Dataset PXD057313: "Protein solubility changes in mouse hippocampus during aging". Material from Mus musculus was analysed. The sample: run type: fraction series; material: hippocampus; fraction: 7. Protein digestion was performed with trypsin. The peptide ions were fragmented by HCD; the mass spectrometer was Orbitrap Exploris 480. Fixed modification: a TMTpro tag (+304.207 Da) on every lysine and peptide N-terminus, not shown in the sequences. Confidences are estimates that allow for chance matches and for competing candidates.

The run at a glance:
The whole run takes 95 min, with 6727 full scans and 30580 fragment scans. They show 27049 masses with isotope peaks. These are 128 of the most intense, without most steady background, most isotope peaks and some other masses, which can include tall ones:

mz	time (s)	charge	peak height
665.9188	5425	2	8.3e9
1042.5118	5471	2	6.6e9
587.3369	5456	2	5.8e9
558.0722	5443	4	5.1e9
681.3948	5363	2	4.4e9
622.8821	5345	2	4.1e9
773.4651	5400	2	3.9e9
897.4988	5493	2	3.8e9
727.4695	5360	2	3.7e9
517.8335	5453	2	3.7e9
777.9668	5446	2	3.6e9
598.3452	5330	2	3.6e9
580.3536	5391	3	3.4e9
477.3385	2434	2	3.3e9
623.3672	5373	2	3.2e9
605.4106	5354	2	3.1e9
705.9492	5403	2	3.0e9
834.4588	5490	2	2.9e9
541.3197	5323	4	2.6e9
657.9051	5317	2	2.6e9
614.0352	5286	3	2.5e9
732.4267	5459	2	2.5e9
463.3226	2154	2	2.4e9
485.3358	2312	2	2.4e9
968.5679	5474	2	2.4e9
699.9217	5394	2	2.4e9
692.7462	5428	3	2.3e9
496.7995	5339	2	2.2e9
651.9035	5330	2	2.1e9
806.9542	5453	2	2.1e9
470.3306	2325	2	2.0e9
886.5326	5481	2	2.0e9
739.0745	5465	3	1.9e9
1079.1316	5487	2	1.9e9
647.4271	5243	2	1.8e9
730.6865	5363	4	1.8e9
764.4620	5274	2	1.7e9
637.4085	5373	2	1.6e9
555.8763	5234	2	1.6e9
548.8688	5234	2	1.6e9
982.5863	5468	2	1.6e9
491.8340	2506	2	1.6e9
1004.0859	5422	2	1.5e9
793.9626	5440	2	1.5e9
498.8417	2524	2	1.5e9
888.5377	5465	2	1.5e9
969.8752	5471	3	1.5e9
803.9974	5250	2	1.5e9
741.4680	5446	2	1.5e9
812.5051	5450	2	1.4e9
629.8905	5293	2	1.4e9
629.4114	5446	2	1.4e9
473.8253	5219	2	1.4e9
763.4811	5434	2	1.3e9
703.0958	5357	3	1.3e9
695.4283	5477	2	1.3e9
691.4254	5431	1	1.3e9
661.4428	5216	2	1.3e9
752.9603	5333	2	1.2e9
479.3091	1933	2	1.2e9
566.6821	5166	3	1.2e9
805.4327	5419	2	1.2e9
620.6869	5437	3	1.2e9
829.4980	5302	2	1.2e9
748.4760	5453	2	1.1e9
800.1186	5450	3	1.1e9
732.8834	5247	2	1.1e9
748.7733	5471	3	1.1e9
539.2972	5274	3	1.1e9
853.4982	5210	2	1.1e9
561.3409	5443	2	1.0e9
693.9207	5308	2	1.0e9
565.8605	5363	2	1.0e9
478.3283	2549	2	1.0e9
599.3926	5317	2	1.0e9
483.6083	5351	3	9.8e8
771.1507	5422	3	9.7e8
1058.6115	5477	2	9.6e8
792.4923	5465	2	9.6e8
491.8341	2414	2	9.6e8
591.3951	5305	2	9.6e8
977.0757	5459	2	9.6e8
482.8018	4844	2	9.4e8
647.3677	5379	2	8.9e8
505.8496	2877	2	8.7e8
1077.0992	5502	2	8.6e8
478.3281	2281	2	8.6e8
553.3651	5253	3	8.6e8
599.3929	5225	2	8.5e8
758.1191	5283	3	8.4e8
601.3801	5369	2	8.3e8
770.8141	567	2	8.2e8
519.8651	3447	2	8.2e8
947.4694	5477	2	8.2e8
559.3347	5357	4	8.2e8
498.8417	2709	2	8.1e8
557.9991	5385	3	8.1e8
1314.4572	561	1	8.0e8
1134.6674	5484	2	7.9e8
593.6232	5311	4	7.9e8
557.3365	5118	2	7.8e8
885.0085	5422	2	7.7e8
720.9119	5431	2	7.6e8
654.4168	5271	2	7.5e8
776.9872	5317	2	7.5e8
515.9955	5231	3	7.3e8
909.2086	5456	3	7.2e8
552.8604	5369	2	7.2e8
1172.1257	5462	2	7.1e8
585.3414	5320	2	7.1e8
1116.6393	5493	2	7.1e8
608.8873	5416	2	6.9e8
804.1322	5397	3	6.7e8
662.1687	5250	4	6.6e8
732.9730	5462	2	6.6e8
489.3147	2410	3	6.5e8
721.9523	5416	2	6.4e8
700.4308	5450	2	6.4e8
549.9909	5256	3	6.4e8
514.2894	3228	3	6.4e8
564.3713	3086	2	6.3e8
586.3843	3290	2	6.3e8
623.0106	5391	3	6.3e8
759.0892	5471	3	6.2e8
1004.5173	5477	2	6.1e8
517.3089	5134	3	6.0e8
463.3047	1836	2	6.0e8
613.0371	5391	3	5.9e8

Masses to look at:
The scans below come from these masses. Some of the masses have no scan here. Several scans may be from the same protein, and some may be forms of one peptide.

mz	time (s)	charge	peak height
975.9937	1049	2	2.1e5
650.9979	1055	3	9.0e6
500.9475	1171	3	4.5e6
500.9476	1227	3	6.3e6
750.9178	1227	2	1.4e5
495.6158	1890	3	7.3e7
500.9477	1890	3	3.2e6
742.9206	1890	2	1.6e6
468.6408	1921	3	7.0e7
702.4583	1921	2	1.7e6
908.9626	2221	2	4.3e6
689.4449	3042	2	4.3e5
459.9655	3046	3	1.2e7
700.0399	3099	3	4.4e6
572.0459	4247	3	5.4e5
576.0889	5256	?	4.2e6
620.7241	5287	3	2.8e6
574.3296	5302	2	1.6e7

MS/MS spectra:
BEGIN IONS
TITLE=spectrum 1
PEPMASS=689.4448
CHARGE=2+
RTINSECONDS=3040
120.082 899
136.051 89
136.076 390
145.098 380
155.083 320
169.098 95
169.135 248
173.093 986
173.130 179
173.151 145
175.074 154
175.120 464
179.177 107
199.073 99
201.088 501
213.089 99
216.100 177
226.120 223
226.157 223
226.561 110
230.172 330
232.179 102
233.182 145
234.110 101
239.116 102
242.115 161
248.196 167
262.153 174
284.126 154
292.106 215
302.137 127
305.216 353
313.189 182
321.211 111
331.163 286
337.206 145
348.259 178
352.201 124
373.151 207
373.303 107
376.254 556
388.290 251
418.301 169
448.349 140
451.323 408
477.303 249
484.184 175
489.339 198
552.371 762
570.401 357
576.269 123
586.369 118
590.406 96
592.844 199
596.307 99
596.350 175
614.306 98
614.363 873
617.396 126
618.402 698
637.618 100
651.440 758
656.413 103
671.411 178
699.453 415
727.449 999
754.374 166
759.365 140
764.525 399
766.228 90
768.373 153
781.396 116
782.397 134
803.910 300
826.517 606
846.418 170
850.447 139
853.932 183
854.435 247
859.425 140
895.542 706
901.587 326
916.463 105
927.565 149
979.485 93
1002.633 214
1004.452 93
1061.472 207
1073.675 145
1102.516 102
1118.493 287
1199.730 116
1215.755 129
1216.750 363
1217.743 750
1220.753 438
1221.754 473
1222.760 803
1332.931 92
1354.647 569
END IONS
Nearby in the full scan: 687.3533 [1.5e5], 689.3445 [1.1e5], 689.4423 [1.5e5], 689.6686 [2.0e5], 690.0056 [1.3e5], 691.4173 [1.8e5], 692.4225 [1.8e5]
Proposed sequence: ATHLVTK, 99%
Source protein: Serine/threonine-protein kinase SIK3 (Sik3, Q6P4S6)
Peak annotations:
  305.216 cleaved tag
  348.259 a1
  352.201 internal THL
  376.254 b1
  451.323 y1
  477.303 b2
  552.371 y2
  586.369 a3
  596.350 b3-H2O
  614.363 b3
  651.440 y3
  699.453 a4
  727.449 b4
  764.525 y4
  826.517 b5
  901.587 y5
  927.565 b6
  1002.633 y6

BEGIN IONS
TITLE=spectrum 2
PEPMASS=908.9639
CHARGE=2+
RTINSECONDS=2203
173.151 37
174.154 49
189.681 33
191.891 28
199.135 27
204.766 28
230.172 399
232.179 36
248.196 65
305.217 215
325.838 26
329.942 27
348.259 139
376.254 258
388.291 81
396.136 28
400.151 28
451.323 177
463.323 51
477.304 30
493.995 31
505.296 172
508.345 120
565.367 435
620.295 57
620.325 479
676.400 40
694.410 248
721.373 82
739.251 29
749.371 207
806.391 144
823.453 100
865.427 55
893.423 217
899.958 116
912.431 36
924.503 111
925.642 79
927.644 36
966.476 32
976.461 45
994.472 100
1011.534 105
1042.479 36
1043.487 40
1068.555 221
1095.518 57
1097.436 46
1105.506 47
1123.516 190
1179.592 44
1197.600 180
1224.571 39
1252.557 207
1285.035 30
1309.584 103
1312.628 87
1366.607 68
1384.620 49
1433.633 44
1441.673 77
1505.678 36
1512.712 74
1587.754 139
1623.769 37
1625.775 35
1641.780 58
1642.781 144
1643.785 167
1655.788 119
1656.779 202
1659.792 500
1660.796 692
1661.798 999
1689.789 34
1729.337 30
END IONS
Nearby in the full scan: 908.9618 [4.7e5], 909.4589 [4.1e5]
Proposed sequence: AEDEGSTEEGGK, 99%
Source protein: Transcription elongation factor A protein-like 5 (Tceal5, Q8CCT4)
Peak annotations:
  305.217 cleaved tag
  348.259 a1
  376.254 b1
  451.323 y1
  477.304 a2
  505.296 b2
  508.345 y2
  565.367 y3
  620.325 b3
  676.400 y4-H2O
  694.410 y4
  721.373 a4
  749.371 b4
  806.391 b5
  823.453 y5
  865.427 a6
  893.423 b6
  899.958 parent-H2O²⁺
  924.503 y6
  966.476 a7
  976.461 b7-H2O
  994.472 b7
  1011.534 y7
  1068.555 y8
  1095.518 a8
  1105.506 b8-H2O
  1123.516 b8
  1179.592 y9-H2O
  1197.600 y9
  1224.571 a9
  1252.557 b9
  1309.584 b10
  1312.628 y10
  1366.607 b11
  1441.673 y11

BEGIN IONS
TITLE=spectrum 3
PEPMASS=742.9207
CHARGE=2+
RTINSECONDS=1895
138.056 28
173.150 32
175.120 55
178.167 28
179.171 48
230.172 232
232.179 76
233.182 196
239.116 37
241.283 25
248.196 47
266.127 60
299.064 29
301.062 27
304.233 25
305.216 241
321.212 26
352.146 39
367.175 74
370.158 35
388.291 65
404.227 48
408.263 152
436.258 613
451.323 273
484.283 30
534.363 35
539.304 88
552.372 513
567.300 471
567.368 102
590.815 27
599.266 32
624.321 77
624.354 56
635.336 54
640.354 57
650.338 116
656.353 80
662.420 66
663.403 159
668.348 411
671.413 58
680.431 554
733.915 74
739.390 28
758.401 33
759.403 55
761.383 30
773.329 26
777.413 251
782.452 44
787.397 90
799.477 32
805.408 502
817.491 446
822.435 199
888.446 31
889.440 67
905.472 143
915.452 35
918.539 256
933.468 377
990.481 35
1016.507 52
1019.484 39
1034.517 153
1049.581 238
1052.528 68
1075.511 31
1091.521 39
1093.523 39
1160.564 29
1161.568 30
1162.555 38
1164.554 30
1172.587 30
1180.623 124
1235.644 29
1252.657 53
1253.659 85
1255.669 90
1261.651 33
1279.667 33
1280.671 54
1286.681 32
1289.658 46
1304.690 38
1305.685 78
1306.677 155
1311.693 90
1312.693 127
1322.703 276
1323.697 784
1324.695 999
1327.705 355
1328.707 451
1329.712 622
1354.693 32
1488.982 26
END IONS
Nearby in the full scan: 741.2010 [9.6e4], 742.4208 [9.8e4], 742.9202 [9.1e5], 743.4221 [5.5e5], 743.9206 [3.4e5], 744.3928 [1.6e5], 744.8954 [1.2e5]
Proposed sequence: MMTHQTK, 99%
Source protein: NADH-ubiquinone oxidoreductase chain 2 (mt-Nd2, P03893)
Peak annotations:
  239.116 internal TH
  266.127 internal HQ
  305.216 cleaved tag
  352.146 internal MTH-H2O
  367.175 internal THQ
  370.158 internal MTH
  408.263 a1
  436.258 b1
  451.323 y1
  534.363 y2-H2O
  539.304 a2
  552.372 y2
  567.300 b2
  640.354 a3
  650.338 b3-H2O
  662.420 y3-H2O
  663.403 y3-NH3
  668.348 b3
  680.431 y3
  733.915 parent-H2O²⁺
  777.413 a4
  787.397 b4-H2O
  799.477 y4-H2O
  805.408 b4
  817.491 y4
  905.472 a5
  915.452 b5-H2O
  918.539 y5
  933.468 b5
  1016.507 b6-H2O
  1034.517 b6
  1049.581 y6

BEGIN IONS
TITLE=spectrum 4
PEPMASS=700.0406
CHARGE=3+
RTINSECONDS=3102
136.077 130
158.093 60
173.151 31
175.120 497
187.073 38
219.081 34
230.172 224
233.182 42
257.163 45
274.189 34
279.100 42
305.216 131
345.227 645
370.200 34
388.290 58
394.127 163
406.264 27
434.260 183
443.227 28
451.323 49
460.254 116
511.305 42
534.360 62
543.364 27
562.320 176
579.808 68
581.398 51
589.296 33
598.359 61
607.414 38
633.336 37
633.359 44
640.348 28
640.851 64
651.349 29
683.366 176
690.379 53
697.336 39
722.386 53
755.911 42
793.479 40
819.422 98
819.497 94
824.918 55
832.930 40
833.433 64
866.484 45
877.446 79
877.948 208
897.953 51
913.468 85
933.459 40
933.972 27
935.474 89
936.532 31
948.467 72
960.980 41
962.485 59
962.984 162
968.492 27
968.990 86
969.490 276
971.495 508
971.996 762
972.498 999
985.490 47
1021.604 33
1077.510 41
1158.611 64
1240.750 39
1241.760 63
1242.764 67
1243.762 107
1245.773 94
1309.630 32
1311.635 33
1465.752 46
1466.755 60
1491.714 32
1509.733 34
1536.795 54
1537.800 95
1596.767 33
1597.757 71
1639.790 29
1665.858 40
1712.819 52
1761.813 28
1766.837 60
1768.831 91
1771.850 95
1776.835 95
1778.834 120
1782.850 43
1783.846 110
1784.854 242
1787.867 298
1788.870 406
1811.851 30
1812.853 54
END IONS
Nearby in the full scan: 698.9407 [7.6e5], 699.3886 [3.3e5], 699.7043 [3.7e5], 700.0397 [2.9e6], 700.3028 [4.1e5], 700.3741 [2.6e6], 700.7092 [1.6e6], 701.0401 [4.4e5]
Proposed sequence: EQAGEEEKEDAVR, 99%
Source protein: Sodium channel protein type 2 subunit alpha (Scn2a, B1AWN6)
Peak annotations:
  158.093 y1-NH3
  175.120 y1
  257.163 y2-NH3
  274.189 y2
  305.216 cleaved tag
  345.227 y3
  406.264 a1
  434.260 b1
  443.227 y4-NH3
  460.254 y4
  511.305 y6²⁺
  562.320 b2
  589.296 y5
  633.359 b3
  640.348 y8²⁺
  690.379 b4
  819.422 b5
  832.930 y12²⁺
  833.433 y12²⁺ isotope
  877.446 b10²⁺
  948.467 b6
  1021.604 y6
  1077.510 b7
  1465.752 y10
  1466.755 y10 isotope
  1536.795 y11
  1537.800 y11 isotope

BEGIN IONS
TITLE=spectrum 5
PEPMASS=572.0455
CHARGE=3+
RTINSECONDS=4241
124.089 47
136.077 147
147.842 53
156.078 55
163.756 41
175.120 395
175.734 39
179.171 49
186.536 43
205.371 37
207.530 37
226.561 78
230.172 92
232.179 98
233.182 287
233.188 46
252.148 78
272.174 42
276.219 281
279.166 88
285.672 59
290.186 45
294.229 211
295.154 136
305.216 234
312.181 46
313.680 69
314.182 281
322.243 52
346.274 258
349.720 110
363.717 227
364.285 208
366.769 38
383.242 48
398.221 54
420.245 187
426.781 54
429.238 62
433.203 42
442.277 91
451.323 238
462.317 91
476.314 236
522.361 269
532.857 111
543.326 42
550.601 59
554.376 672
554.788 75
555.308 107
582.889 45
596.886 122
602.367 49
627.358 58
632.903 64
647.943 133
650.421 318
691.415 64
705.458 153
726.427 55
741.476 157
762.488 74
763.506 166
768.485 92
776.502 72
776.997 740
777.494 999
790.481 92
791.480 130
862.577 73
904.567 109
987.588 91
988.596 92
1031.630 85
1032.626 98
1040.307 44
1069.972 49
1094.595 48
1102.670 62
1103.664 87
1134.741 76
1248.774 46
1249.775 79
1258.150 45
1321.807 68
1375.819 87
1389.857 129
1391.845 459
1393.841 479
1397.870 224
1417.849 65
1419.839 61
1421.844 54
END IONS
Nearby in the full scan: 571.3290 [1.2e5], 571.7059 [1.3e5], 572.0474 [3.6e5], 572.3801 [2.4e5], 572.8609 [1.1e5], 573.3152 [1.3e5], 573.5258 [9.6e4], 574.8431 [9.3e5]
Proposed sequence: DKVIQAK, 90%
Source protein: Coiled-coil domain-containing protein 71 (Ccdc71, Q8VEG0)
Peak annotations:
  305.216 cleaved tag
  420.245 b1
  426.781 b2²⁺
  451.323 y1
  476.314 b3²⁺
  522.361 y2
  532.857 b4²⁺
  596.886 b5²⁺
  647.943 y6²⁺
  650.421 y3
  763.506 y4
  862.577 y5

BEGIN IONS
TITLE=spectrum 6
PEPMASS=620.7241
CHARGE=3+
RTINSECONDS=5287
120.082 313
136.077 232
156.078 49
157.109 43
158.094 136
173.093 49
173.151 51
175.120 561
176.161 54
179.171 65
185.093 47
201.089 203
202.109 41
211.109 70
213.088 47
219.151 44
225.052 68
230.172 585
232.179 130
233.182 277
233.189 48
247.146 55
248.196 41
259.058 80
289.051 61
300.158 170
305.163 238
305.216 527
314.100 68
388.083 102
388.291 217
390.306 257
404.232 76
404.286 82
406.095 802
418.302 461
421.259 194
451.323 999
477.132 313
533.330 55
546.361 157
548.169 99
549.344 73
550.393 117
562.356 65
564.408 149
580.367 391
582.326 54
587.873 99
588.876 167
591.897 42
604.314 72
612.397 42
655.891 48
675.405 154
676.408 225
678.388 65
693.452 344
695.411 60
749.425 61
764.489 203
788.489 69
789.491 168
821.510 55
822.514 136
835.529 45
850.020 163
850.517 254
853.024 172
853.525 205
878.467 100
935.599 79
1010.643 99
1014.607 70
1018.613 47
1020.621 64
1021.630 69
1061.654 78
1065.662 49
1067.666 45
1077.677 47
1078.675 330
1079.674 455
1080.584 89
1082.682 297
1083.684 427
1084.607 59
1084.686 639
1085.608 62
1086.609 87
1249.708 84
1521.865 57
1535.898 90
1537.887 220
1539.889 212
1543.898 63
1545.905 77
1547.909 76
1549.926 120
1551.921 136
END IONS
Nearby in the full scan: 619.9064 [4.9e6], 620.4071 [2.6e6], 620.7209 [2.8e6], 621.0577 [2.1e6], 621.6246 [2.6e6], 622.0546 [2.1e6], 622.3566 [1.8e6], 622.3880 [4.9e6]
Proposed sequence: LMEAEKVK, 90%
Source protein: Solute carrier family 12 member 5 (Slc12a5, Q91V14) (or a close relative)
Peak annotations:
  305.216 cleaved tag
  390.306 a1
  418.302 b1
  451.323 y1
  549.344 b2
  550.393 y2
  591.897 y5²⁺
  655.891 b6²⁺
  678.388 b3
  749.425 b4
  878.467 b5

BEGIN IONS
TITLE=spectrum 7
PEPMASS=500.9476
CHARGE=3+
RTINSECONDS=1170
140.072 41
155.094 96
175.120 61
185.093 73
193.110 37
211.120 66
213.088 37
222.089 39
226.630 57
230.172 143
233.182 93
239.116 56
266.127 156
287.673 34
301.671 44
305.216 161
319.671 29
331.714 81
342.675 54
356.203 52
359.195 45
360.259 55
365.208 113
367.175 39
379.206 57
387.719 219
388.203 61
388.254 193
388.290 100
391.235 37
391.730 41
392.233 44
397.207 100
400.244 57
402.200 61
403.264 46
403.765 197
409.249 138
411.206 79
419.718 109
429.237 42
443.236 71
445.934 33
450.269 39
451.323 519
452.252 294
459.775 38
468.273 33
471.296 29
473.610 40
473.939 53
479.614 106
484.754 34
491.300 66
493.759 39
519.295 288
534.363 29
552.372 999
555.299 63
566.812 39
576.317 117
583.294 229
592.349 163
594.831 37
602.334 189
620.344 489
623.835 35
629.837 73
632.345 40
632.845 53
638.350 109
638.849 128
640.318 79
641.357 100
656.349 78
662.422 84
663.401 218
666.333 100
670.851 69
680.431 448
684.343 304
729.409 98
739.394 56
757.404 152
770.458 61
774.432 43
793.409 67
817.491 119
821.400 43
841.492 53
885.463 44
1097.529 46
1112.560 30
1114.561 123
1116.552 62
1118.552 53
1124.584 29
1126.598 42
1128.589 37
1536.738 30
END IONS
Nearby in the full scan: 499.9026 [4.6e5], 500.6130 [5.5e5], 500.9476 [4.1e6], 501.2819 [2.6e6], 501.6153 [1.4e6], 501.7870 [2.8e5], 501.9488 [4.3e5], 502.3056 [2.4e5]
Relative to scan 3, this peptide measures about 15.99 Da heavier. Recurring here: that scan's y1, y2, y3 and y4. Moved by the same mass: that scan's b1 to 452.252, b2 to 583.294, b3 to 684.343, b4 to 821.400.
Proposed sequence: M[Oxidation]MTHQTK, 99%
Source protein: NADH-ubiquinone oxidoreductase chain 2 (mt-Nd2, P03893)
Peak annotations:
  305.216 cleaved tag
  331.714 y3-H2O²⁺
  367.175 internal THQ
  400.244 y4-H2O²⁺
  402.200 b4-H2O²⁺
  409.249 y4²⁺
  411.206 b4²⁺
  451.323 y1
  452.252 b1
  459.775 y5²⁺
  479.614 parent-CH4SO³⁺
  519.295 b2-CH4SO
  534.363 y2-H2O
  552.372 y2
  555.299 a2
  583.294 b2
  620.344 b3-CH4SO
  656.349 a3
  662.422 y3-H2O
  663.401 y3-NH3
  666.333 b3-H2O
  680.431 y3
  684.343 b3
  757.404 b4-CH4SO
  793.409 a4
  817.491 y4
  821.400 b4
  885.463 b5-CH4SO

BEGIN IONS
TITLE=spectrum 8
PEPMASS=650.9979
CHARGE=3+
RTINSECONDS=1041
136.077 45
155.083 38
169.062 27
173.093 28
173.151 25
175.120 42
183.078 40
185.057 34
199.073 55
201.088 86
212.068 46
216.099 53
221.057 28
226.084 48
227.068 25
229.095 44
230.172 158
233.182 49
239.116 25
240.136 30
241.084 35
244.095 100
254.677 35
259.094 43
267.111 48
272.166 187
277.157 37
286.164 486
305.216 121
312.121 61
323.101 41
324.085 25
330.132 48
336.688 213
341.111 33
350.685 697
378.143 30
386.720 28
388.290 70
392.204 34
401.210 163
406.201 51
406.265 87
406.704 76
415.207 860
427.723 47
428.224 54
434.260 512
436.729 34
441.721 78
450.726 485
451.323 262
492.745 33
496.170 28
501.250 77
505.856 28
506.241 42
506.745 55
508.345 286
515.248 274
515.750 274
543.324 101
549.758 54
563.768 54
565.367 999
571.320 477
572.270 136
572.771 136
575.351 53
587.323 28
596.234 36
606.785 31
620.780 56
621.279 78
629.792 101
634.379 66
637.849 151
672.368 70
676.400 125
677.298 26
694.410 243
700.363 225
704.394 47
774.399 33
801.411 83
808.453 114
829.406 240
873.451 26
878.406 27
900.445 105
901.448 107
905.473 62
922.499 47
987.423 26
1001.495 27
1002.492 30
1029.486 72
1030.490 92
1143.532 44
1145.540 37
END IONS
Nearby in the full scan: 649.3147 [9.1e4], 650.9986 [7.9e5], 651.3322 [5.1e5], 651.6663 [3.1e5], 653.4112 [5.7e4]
Proposed sequence: EHEEAENNEGGK, 99%
Source protein: Solute carrier family 12 member 5 (Slc12a5, Q91V14)
Peak annotations:
  173.093 internal EA-CO
  183.078 internal EA-H2O
  201.088 internal EA
  216.099 internal EN-CO
  226.084 internal EN-H2O
  229.095 internal NN
  239.116 internal HE-CO
  241.084 internal EE-H2O
  244.095 internal EN
  254.677 y2²⁺
  259.094 internal EE
  267.111 internal HE
  277.157 b2-H2O²⁺
  286.164 b2²⁺
  305.216 cleaved tag
  312.121 internal EEA-H2O
  330.132 internal EEA
  350.685 b3²⁺
  406.201 b4-H2O²⁺
  406.265 a1
  415.207 b4²⁺
  434.260 b1
  441.721 b5-H2O²⁺
  450.726 b5²⁺
  451.323 y1
  506.241 b6-H2O²⁺
  508.345 y2
  515.248 b6²⁺
  515.750 b6²⁺ isotope
  543.324 a2
  565.367 y3
  571.320 b2
  572.270 b7²⁺
  572.771 b7²⁺ isotope
  620.780 b8-NH3²⁺
  621.279 b8-NH3²⁺ isotope
  672.368 a3
  676.400 y4-H2O
  694.410 y4
  700.363 b3
  801.411 a4
  808.453 y5
  829.406 b4
  900.445 b5
  901.448 b5 isotope
  905.473 y6-NH3
  922.499 y6
  1001.495 a6
  1002.492 a6 isotope
  1029.486 b6
  1030.490 b6 isotope
  1143.532 b7

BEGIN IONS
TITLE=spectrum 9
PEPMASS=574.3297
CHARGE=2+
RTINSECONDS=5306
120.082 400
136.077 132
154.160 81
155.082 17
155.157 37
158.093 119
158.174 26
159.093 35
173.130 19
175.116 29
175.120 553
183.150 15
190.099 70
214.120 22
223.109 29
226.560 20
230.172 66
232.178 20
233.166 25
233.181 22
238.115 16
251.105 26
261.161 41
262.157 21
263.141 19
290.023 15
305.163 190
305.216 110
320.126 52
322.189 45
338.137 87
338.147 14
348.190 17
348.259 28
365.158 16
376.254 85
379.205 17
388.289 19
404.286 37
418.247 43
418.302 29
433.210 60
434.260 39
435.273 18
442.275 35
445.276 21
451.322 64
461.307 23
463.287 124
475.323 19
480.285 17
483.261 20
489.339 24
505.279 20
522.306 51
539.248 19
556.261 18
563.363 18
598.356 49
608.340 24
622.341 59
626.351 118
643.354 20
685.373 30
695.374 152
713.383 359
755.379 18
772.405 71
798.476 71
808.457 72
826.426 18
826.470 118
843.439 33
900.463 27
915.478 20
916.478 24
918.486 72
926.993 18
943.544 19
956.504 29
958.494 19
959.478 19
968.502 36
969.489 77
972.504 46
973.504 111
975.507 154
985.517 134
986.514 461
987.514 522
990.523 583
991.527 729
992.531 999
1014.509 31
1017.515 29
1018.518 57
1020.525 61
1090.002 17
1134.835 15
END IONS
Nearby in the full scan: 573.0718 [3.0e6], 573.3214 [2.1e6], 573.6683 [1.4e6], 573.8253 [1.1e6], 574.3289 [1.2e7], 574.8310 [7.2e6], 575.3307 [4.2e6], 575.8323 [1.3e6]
Proposed sequence: ASYSLFR, 99%
Source protein: Very-long-chain 3-oxoacyl-CoA reductase (Hsd17b12, O70503)
Peak annotations:
  120.082 immonium F
  136.077 immonium Y
  158.093 y1-NH3
  175.120 y1
  305.163 y2-NH3
  305.216 cleaved tag
  320.126 internal SYS-H2O
  322.189 y2
  338.137 internal SYS
  348.259 a1
  376.254 b1
  418.247 y3-NH3
  435.273 y3
  445.276 b2-H2O
  463.287 b2
  505.279 y4-NH3
  522.306 y4
  598.356 a3
  608.340 b3-H2O
  626.351 b3
  685.373 y5
  695.374 b4-H2O
  713.383 b4
  755.379 y6-NH3
  772.405 y6
  798.476 a5
  808.457 b5-H2O
  826.470 b5

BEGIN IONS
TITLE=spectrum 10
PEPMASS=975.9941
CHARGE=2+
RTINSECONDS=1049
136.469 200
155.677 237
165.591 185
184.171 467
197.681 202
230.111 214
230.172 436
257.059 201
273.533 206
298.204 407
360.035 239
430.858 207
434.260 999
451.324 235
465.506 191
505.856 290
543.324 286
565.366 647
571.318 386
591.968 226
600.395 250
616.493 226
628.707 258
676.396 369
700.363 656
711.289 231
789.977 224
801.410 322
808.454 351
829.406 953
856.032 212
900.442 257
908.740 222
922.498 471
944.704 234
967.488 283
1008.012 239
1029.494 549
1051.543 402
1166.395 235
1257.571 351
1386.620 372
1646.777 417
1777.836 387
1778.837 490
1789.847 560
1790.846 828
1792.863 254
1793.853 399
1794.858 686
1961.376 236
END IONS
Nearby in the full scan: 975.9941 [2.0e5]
The same neutral mass as scan 8, in a different charge state and at about the same time. Recurring here: that scan's b3, b4, b5, b6, y1, y3, y5 and y6.
Proposed sequence: EHEEAENNEGGK, 99%
Source protein: Solute carrier family 12 member 5 (Slc12a5, Q91V14)
Peak annotations:
  434.260 b1
  451.324 y1
  543.324 a2
  565.366 y3
  571.318 b2
  676.396 y4-H2O
  700.363 b3
  801.410 a4
  808.454 y5
  829.406 b4
  900.442 b5
  922.498 y6
  967.488 parent-NH3²⁺
  1029.494 b6
  1051.543 y7
  1257.571 b8
  1386.620 b9

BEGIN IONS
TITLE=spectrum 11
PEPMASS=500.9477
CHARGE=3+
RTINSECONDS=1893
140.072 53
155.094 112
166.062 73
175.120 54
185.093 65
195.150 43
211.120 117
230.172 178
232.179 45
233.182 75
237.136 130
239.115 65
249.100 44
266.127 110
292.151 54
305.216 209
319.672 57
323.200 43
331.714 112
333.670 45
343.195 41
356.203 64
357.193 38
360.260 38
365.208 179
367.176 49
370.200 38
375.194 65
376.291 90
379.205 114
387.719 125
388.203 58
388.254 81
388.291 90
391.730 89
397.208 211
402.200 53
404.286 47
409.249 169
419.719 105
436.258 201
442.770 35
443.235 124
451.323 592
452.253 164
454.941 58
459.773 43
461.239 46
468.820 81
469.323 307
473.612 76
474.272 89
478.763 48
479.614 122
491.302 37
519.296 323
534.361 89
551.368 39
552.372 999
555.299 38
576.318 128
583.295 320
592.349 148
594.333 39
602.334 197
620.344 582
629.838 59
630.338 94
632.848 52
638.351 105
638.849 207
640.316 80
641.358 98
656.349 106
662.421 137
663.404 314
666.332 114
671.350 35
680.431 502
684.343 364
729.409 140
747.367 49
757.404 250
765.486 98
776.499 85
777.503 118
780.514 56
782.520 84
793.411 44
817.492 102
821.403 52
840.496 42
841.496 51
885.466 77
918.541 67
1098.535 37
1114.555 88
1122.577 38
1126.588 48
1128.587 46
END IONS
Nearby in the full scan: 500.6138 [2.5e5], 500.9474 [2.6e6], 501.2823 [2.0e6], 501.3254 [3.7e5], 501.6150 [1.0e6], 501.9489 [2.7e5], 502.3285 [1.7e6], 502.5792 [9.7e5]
The same precursor as scan 7, but 12 min later. Recurring here: that scan's b3, b4, y1, y2, y3, y4, y4²⁺ and y5²⁺.
Proposed sequence: M[Oxidation]MTHQTK, 60%; or MM[Oxidation]THQTK, 40%
Positional isomers that this scan does not fully resolve.
Source protein: NADH-ubiquinone oxidoreductase chain 2 (mt-Nd2, P03893)
Peak annotations, assuming the first:
  305.216 cleaved tag
  331.714 y3-H2O²⁺
  367.176 internal THQ
  402.200 b4-H2O²⁺
  409.249 y4²⁺
  451.323 y1
  452.253 b1
  459.773 y5²⁺
  479.614 parent-CH4SO³⁺
  519.296 b2-CH4SO
  534.361 y2-H2O
  552.372 y2
  555.299 a2
  583.295 b2
  620.344 b3-CH4SO
  656.349 a3
  662.421 y3-H2O
  663.404 y3-NH3
  666.332 b3-H2O
  680.431 y3
  684.343 b3
  757.404 b4-CH4SO
  793.411 a4
  817.492 y4
  821.403 b4
  885.466 b5-CH4SO
  918.541 y5

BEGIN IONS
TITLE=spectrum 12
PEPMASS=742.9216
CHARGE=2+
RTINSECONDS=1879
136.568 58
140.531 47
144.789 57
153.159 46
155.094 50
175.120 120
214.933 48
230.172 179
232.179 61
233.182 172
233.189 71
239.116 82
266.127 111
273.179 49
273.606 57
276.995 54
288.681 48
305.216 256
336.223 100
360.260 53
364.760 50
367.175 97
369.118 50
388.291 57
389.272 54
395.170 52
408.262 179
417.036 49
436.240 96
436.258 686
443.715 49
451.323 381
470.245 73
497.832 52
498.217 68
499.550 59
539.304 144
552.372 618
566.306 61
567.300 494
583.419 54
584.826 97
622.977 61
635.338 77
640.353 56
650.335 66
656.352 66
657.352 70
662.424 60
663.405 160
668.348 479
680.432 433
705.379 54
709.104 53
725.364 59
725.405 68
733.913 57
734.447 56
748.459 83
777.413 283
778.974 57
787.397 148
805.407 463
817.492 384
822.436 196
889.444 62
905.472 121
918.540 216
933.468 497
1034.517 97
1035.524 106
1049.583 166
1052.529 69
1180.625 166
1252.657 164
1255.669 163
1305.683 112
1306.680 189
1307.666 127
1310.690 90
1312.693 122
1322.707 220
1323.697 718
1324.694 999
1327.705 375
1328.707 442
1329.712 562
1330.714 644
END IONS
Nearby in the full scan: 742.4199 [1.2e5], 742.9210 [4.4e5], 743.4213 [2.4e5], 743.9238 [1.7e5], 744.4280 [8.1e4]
The same precursor as scan 3 and at about the same time. Shared peaks include scan 3's b5, b6, y1, y2, y3, y4, y5 and y6.
Proposed sequence: MMTHQTK, 99%
Source protein: NADH-ubiquinone oxidoreductase chain 2 (mt-Nd2, P03893)
Peak annotations:
  305.216 cleaved tag
  367.175 internal THQ
  408.262 a1
  436.258 b1
  451.323 y1
  498.217 internal MTHQ
  539.304 a2
  552.372 y2
  567.300 b2
  640.353 a3
  650.335 b3-H2O
  662.424 y3-H2O
  663.405 y3-NH3
  668.348 b3
  680.432 y3
  733.913 parent-H2O²⁺
  777.413 a4
  787.397 b4-H2O
  805.407 b4
  817.492 y4
  905.472 a5
  918.540 y5
  933.468 b5
  1034.517 b6
  1035.524 b6 isotope
  1049.583 y6

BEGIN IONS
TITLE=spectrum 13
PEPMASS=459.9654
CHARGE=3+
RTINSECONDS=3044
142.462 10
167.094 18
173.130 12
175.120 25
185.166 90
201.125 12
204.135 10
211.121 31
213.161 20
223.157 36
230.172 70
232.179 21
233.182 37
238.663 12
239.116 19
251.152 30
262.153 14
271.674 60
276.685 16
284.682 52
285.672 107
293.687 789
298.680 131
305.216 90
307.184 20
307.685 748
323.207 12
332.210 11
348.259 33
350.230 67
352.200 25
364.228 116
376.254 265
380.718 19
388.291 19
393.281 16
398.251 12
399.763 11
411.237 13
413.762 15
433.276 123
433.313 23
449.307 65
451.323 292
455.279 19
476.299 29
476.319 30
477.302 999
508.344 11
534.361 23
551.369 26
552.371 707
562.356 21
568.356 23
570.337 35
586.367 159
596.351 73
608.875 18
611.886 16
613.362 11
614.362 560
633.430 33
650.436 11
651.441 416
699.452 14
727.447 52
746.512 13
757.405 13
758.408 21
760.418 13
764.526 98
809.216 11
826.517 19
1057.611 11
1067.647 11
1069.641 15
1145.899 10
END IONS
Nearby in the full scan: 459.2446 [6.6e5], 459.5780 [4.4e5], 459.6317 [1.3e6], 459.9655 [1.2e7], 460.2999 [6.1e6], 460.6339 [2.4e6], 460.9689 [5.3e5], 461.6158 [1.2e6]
Same neutral mass as scan 1, at another charge and at about the same time. The peaks in common include scan 1's b2, b3, b4, b5, y1, y2, y3 and y4.
Proposed sequence: ATHLVTK, 99%
Source protein: Serine/threonine-protein kinase SIK3 (Sik3, Q6P4S6)
Peak annotations:
  173.130 internal VT-CO
  185.166 internal LV-CO
  201.125 internal VT
  211.121 internal TH-CO
  213.161 internal LV
  223.157 internal HL-CO
  239.116 internal TH
  251.152 internal HL
  298.680 b3-H2O²⁺
  305.216 cleaved tag
  307.685 b3²⁺
  348.259 a1
  352.200 internal THL
  364.228 b4²⁺
  376.254 b1
  413.762 b5²⁺
  433.313 y1-H2O
  449.307 a2
  451.323 y1
  455.279 b6-H2O²⁺
  477.302 b2
  534.361 y2-H2O
  552.371 y2
  586.367 a3
  596.351 b3-H2O
  614.362 b3
  633.430 y3-H2O
  651.441 y3
  699.452 a4
  727.447 b4
  746.512 y4-H2O
  764.526 y4
  826.517 b5

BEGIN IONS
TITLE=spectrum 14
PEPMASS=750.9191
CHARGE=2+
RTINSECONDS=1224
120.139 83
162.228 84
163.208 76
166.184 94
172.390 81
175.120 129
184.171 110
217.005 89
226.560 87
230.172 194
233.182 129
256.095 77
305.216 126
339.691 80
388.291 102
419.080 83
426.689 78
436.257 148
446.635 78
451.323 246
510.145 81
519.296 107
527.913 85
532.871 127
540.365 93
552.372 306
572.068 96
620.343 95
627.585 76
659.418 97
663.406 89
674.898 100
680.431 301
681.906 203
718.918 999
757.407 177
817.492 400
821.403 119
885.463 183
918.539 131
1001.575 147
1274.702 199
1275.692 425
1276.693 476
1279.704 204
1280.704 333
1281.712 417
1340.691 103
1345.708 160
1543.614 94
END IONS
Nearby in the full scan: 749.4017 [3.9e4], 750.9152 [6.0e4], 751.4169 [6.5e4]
Same neutral mass as scan 7, at another charge. A modification may sit on another residue here, which would move the fragments between the two sites. Recurring here: that scan's b4, y1, y2, y3 and y4.
Proposed sequence: MM[Oxidation]THQTK, 95%
Source protein: NADH-ubiquinone oxidoreductase chain 2 (mt-Nd2, P03893)
Peak annotations:
  305.216 cleaved tag
  436.257 b1
  451.323 y1
  519.296 b2-CH4SO
  552.372 y2
  620.343 b3-CH4SO
  663.406 y3-NH3
  680.431 y3
  718.918 parent-CH4SO²⁺
  757.407 b4-CH4SO
  817.492 y4
  821.403 b4
  885.463 b5-CH4SO
  918.539 y5
  1001.575 y6-CH4SO

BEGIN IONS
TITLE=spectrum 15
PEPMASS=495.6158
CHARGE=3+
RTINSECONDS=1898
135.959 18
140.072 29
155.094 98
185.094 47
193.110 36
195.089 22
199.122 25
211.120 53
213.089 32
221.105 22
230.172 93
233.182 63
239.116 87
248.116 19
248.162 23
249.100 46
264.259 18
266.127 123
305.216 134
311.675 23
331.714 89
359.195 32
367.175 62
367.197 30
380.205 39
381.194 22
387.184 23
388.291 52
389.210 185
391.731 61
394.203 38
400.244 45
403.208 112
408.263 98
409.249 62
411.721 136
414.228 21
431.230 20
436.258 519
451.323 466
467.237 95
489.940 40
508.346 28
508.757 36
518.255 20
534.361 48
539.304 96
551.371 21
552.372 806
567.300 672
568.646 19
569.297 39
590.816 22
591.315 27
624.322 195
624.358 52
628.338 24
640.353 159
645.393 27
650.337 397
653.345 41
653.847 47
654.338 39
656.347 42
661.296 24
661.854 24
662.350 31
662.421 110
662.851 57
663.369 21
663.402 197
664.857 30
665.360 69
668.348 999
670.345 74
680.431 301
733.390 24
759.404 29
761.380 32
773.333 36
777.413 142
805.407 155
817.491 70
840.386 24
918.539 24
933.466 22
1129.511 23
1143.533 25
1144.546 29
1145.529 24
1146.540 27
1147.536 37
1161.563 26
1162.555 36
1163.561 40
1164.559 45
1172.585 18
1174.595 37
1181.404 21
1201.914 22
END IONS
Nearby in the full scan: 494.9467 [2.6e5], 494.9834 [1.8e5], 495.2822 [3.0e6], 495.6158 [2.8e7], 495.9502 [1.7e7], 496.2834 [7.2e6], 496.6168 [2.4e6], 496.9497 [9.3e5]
Same neutral mass as scan 3, in a different charge state and at about the same time. The peaks in common include that scan's b3, b4, b5, y1, y2, y3, y4 and y5.
Proposed sequence: MMTHQTK, 99%
Source protein: NADH-ubiquinone oxidoreductase chain 2 (mt-Nd2, P03893)
Peak annotations:
  211.120 internal TH-CO
  221.105 internal TH-H2O
  239.116 internal TH
  266.127 internal HQ
  305.216 cleaved tag
  331.714 y3-H2O²⁺
  367.175 internal THQ
  394.203 b4-H2O²⁺
  400.244 y4-H2O²⁺
  403.208 b4²⁺
  408.263 a1
  409.249 y4²⁺
  436.258 b1
  451.323 y1
  467.237 b5²⁺
  489.940 parent-NH3³⁺
  508.757 b6-H2O²⁺
  534.361 y2-H2O
  539.304 a2
  552.372 y2
  567.300 b2
  640.353 a3
  650.337 b3-H2O
  662.421 y3-H2O
  663.402 y3-NH3
  668.348 b3
  680.431 y3
  777.413 a4
  805.407 b4
  817.491 y4
  918.539 y5
  933.466 b5

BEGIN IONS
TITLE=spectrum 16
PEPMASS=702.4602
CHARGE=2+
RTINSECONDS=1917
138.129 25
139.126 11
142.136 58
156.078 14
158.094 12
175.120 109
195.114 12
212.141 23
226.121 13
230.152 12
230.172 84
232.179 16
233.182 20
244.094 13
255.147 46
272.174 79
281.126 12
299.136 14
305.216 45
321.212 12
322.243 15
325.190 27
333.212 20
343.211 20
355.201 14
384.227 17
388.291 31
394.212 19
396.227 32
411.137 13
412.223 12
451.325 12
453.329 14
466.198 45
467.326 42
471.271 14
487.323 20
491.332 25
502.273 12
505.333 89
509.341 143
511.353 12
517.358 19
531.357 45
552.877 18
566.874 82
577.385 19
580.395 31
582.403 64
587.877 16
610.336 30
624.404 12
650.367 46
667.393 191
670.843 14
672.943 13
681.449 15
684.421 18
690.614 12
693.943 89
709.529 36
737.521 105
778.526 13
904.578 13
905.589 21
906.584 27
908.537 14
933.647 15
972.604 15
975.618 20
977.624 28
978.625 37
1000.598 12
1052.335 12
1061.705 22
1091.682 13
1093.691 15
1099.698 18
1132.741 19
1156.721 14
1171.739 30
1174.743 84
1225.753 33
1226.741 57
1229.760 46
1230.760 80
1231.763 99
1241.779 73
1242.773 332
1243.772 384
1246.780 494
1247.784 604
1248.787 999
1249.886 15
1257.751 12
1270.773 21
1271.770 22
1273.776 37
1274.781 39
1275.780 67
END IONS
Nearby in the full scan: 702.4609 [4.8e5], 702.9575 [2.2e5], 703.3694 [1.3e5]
Proposed sequence: KPVQAPR, 95%
Source protein: Solute carrier family 12 member 5 (Slc12a5, Q91V14)
Peak annotations:
  158.094 y1-NH3
  175.120 y1
  255.147 y2-NH3
  272.174 y2
  305.216 cleaved tag
  343.211 y3
  471.271 y4
  531.357 b4²⁺
  566.874 b5²⁺
  650.367 y6-NH3
  667.393 y6
  693.943 parent-NH3²⁺
  709.529 a1
  737.521 b1
  933.647 b3
  1061.705 b4
  1132.741 b5

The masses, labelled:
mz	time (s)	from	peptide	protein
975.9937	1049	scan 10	EHEEAENNEGGK	Slc12a5
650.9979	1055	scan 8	EHEEAENNEGGK	Slc12a5
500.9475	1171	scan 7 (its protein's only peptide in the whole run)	M[Oxidation]MTHQTK	mt-Nd2 (rests on one peptide)
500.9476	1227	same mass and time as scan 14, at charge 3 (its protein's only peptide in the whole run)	MM[Oxidation]THQTK	mt-Nd2 (rests on one peptide)
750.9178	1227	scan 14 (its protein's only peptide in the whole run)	MM[Oxidation]THQTK	mt-Nd2 (rests on one peptide)
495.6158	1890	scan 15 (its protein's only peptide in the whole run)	MMTHQTK	mt-Nd2 (rests on one peptide)
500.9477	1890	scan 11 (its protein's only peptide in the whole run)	M[Oxidation]MTHQTK (site uncertain)	mt-Nd2 (rests on one peptide)
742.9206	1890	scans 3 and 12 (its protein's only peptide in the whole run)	MMTHQTK	mt-Nd2 (rests on one peptide)
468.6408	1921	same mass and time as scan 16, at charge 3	KPVQAPR	Slc12a5
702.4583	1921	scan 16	KPVQAPR	Slc12a5
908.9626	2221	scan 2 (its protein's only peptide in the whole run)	AEDEGSTEEGGK	Tceal5 (rests on one peptide)
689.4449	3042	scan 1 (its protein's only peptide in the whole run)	ATHLVTK	Sik3 (rests on one peptide)
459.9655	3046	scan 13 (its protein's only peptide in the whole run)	ATHLVTK	Sik3 (rests on one peptide)
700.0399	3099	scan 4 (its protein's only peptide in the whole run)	EQAGEEEKEDAVR	Scn2a (rests on one peptide)
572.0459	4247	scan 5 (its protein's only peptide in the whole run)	DKVIQAK	Ccdc71 (rests on one peptide)
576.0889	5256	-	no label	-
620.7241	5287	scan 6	LMEAEKVK	Slc12a5 (or a close relative)
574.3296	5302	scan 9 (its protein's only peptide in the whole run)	ASYSLFR	Hsd17b12 (rests on one peptide)

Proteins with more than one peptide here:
- Scans 6, 8, 10 and 16: 3 peptides of Solute carrier family 12 member 5 (Slc12a5, Q91V14). These scans cover residues 100-111, 113-119 and 755-762 of its 1138 residues. 1 of the peptides could also come from a close relative.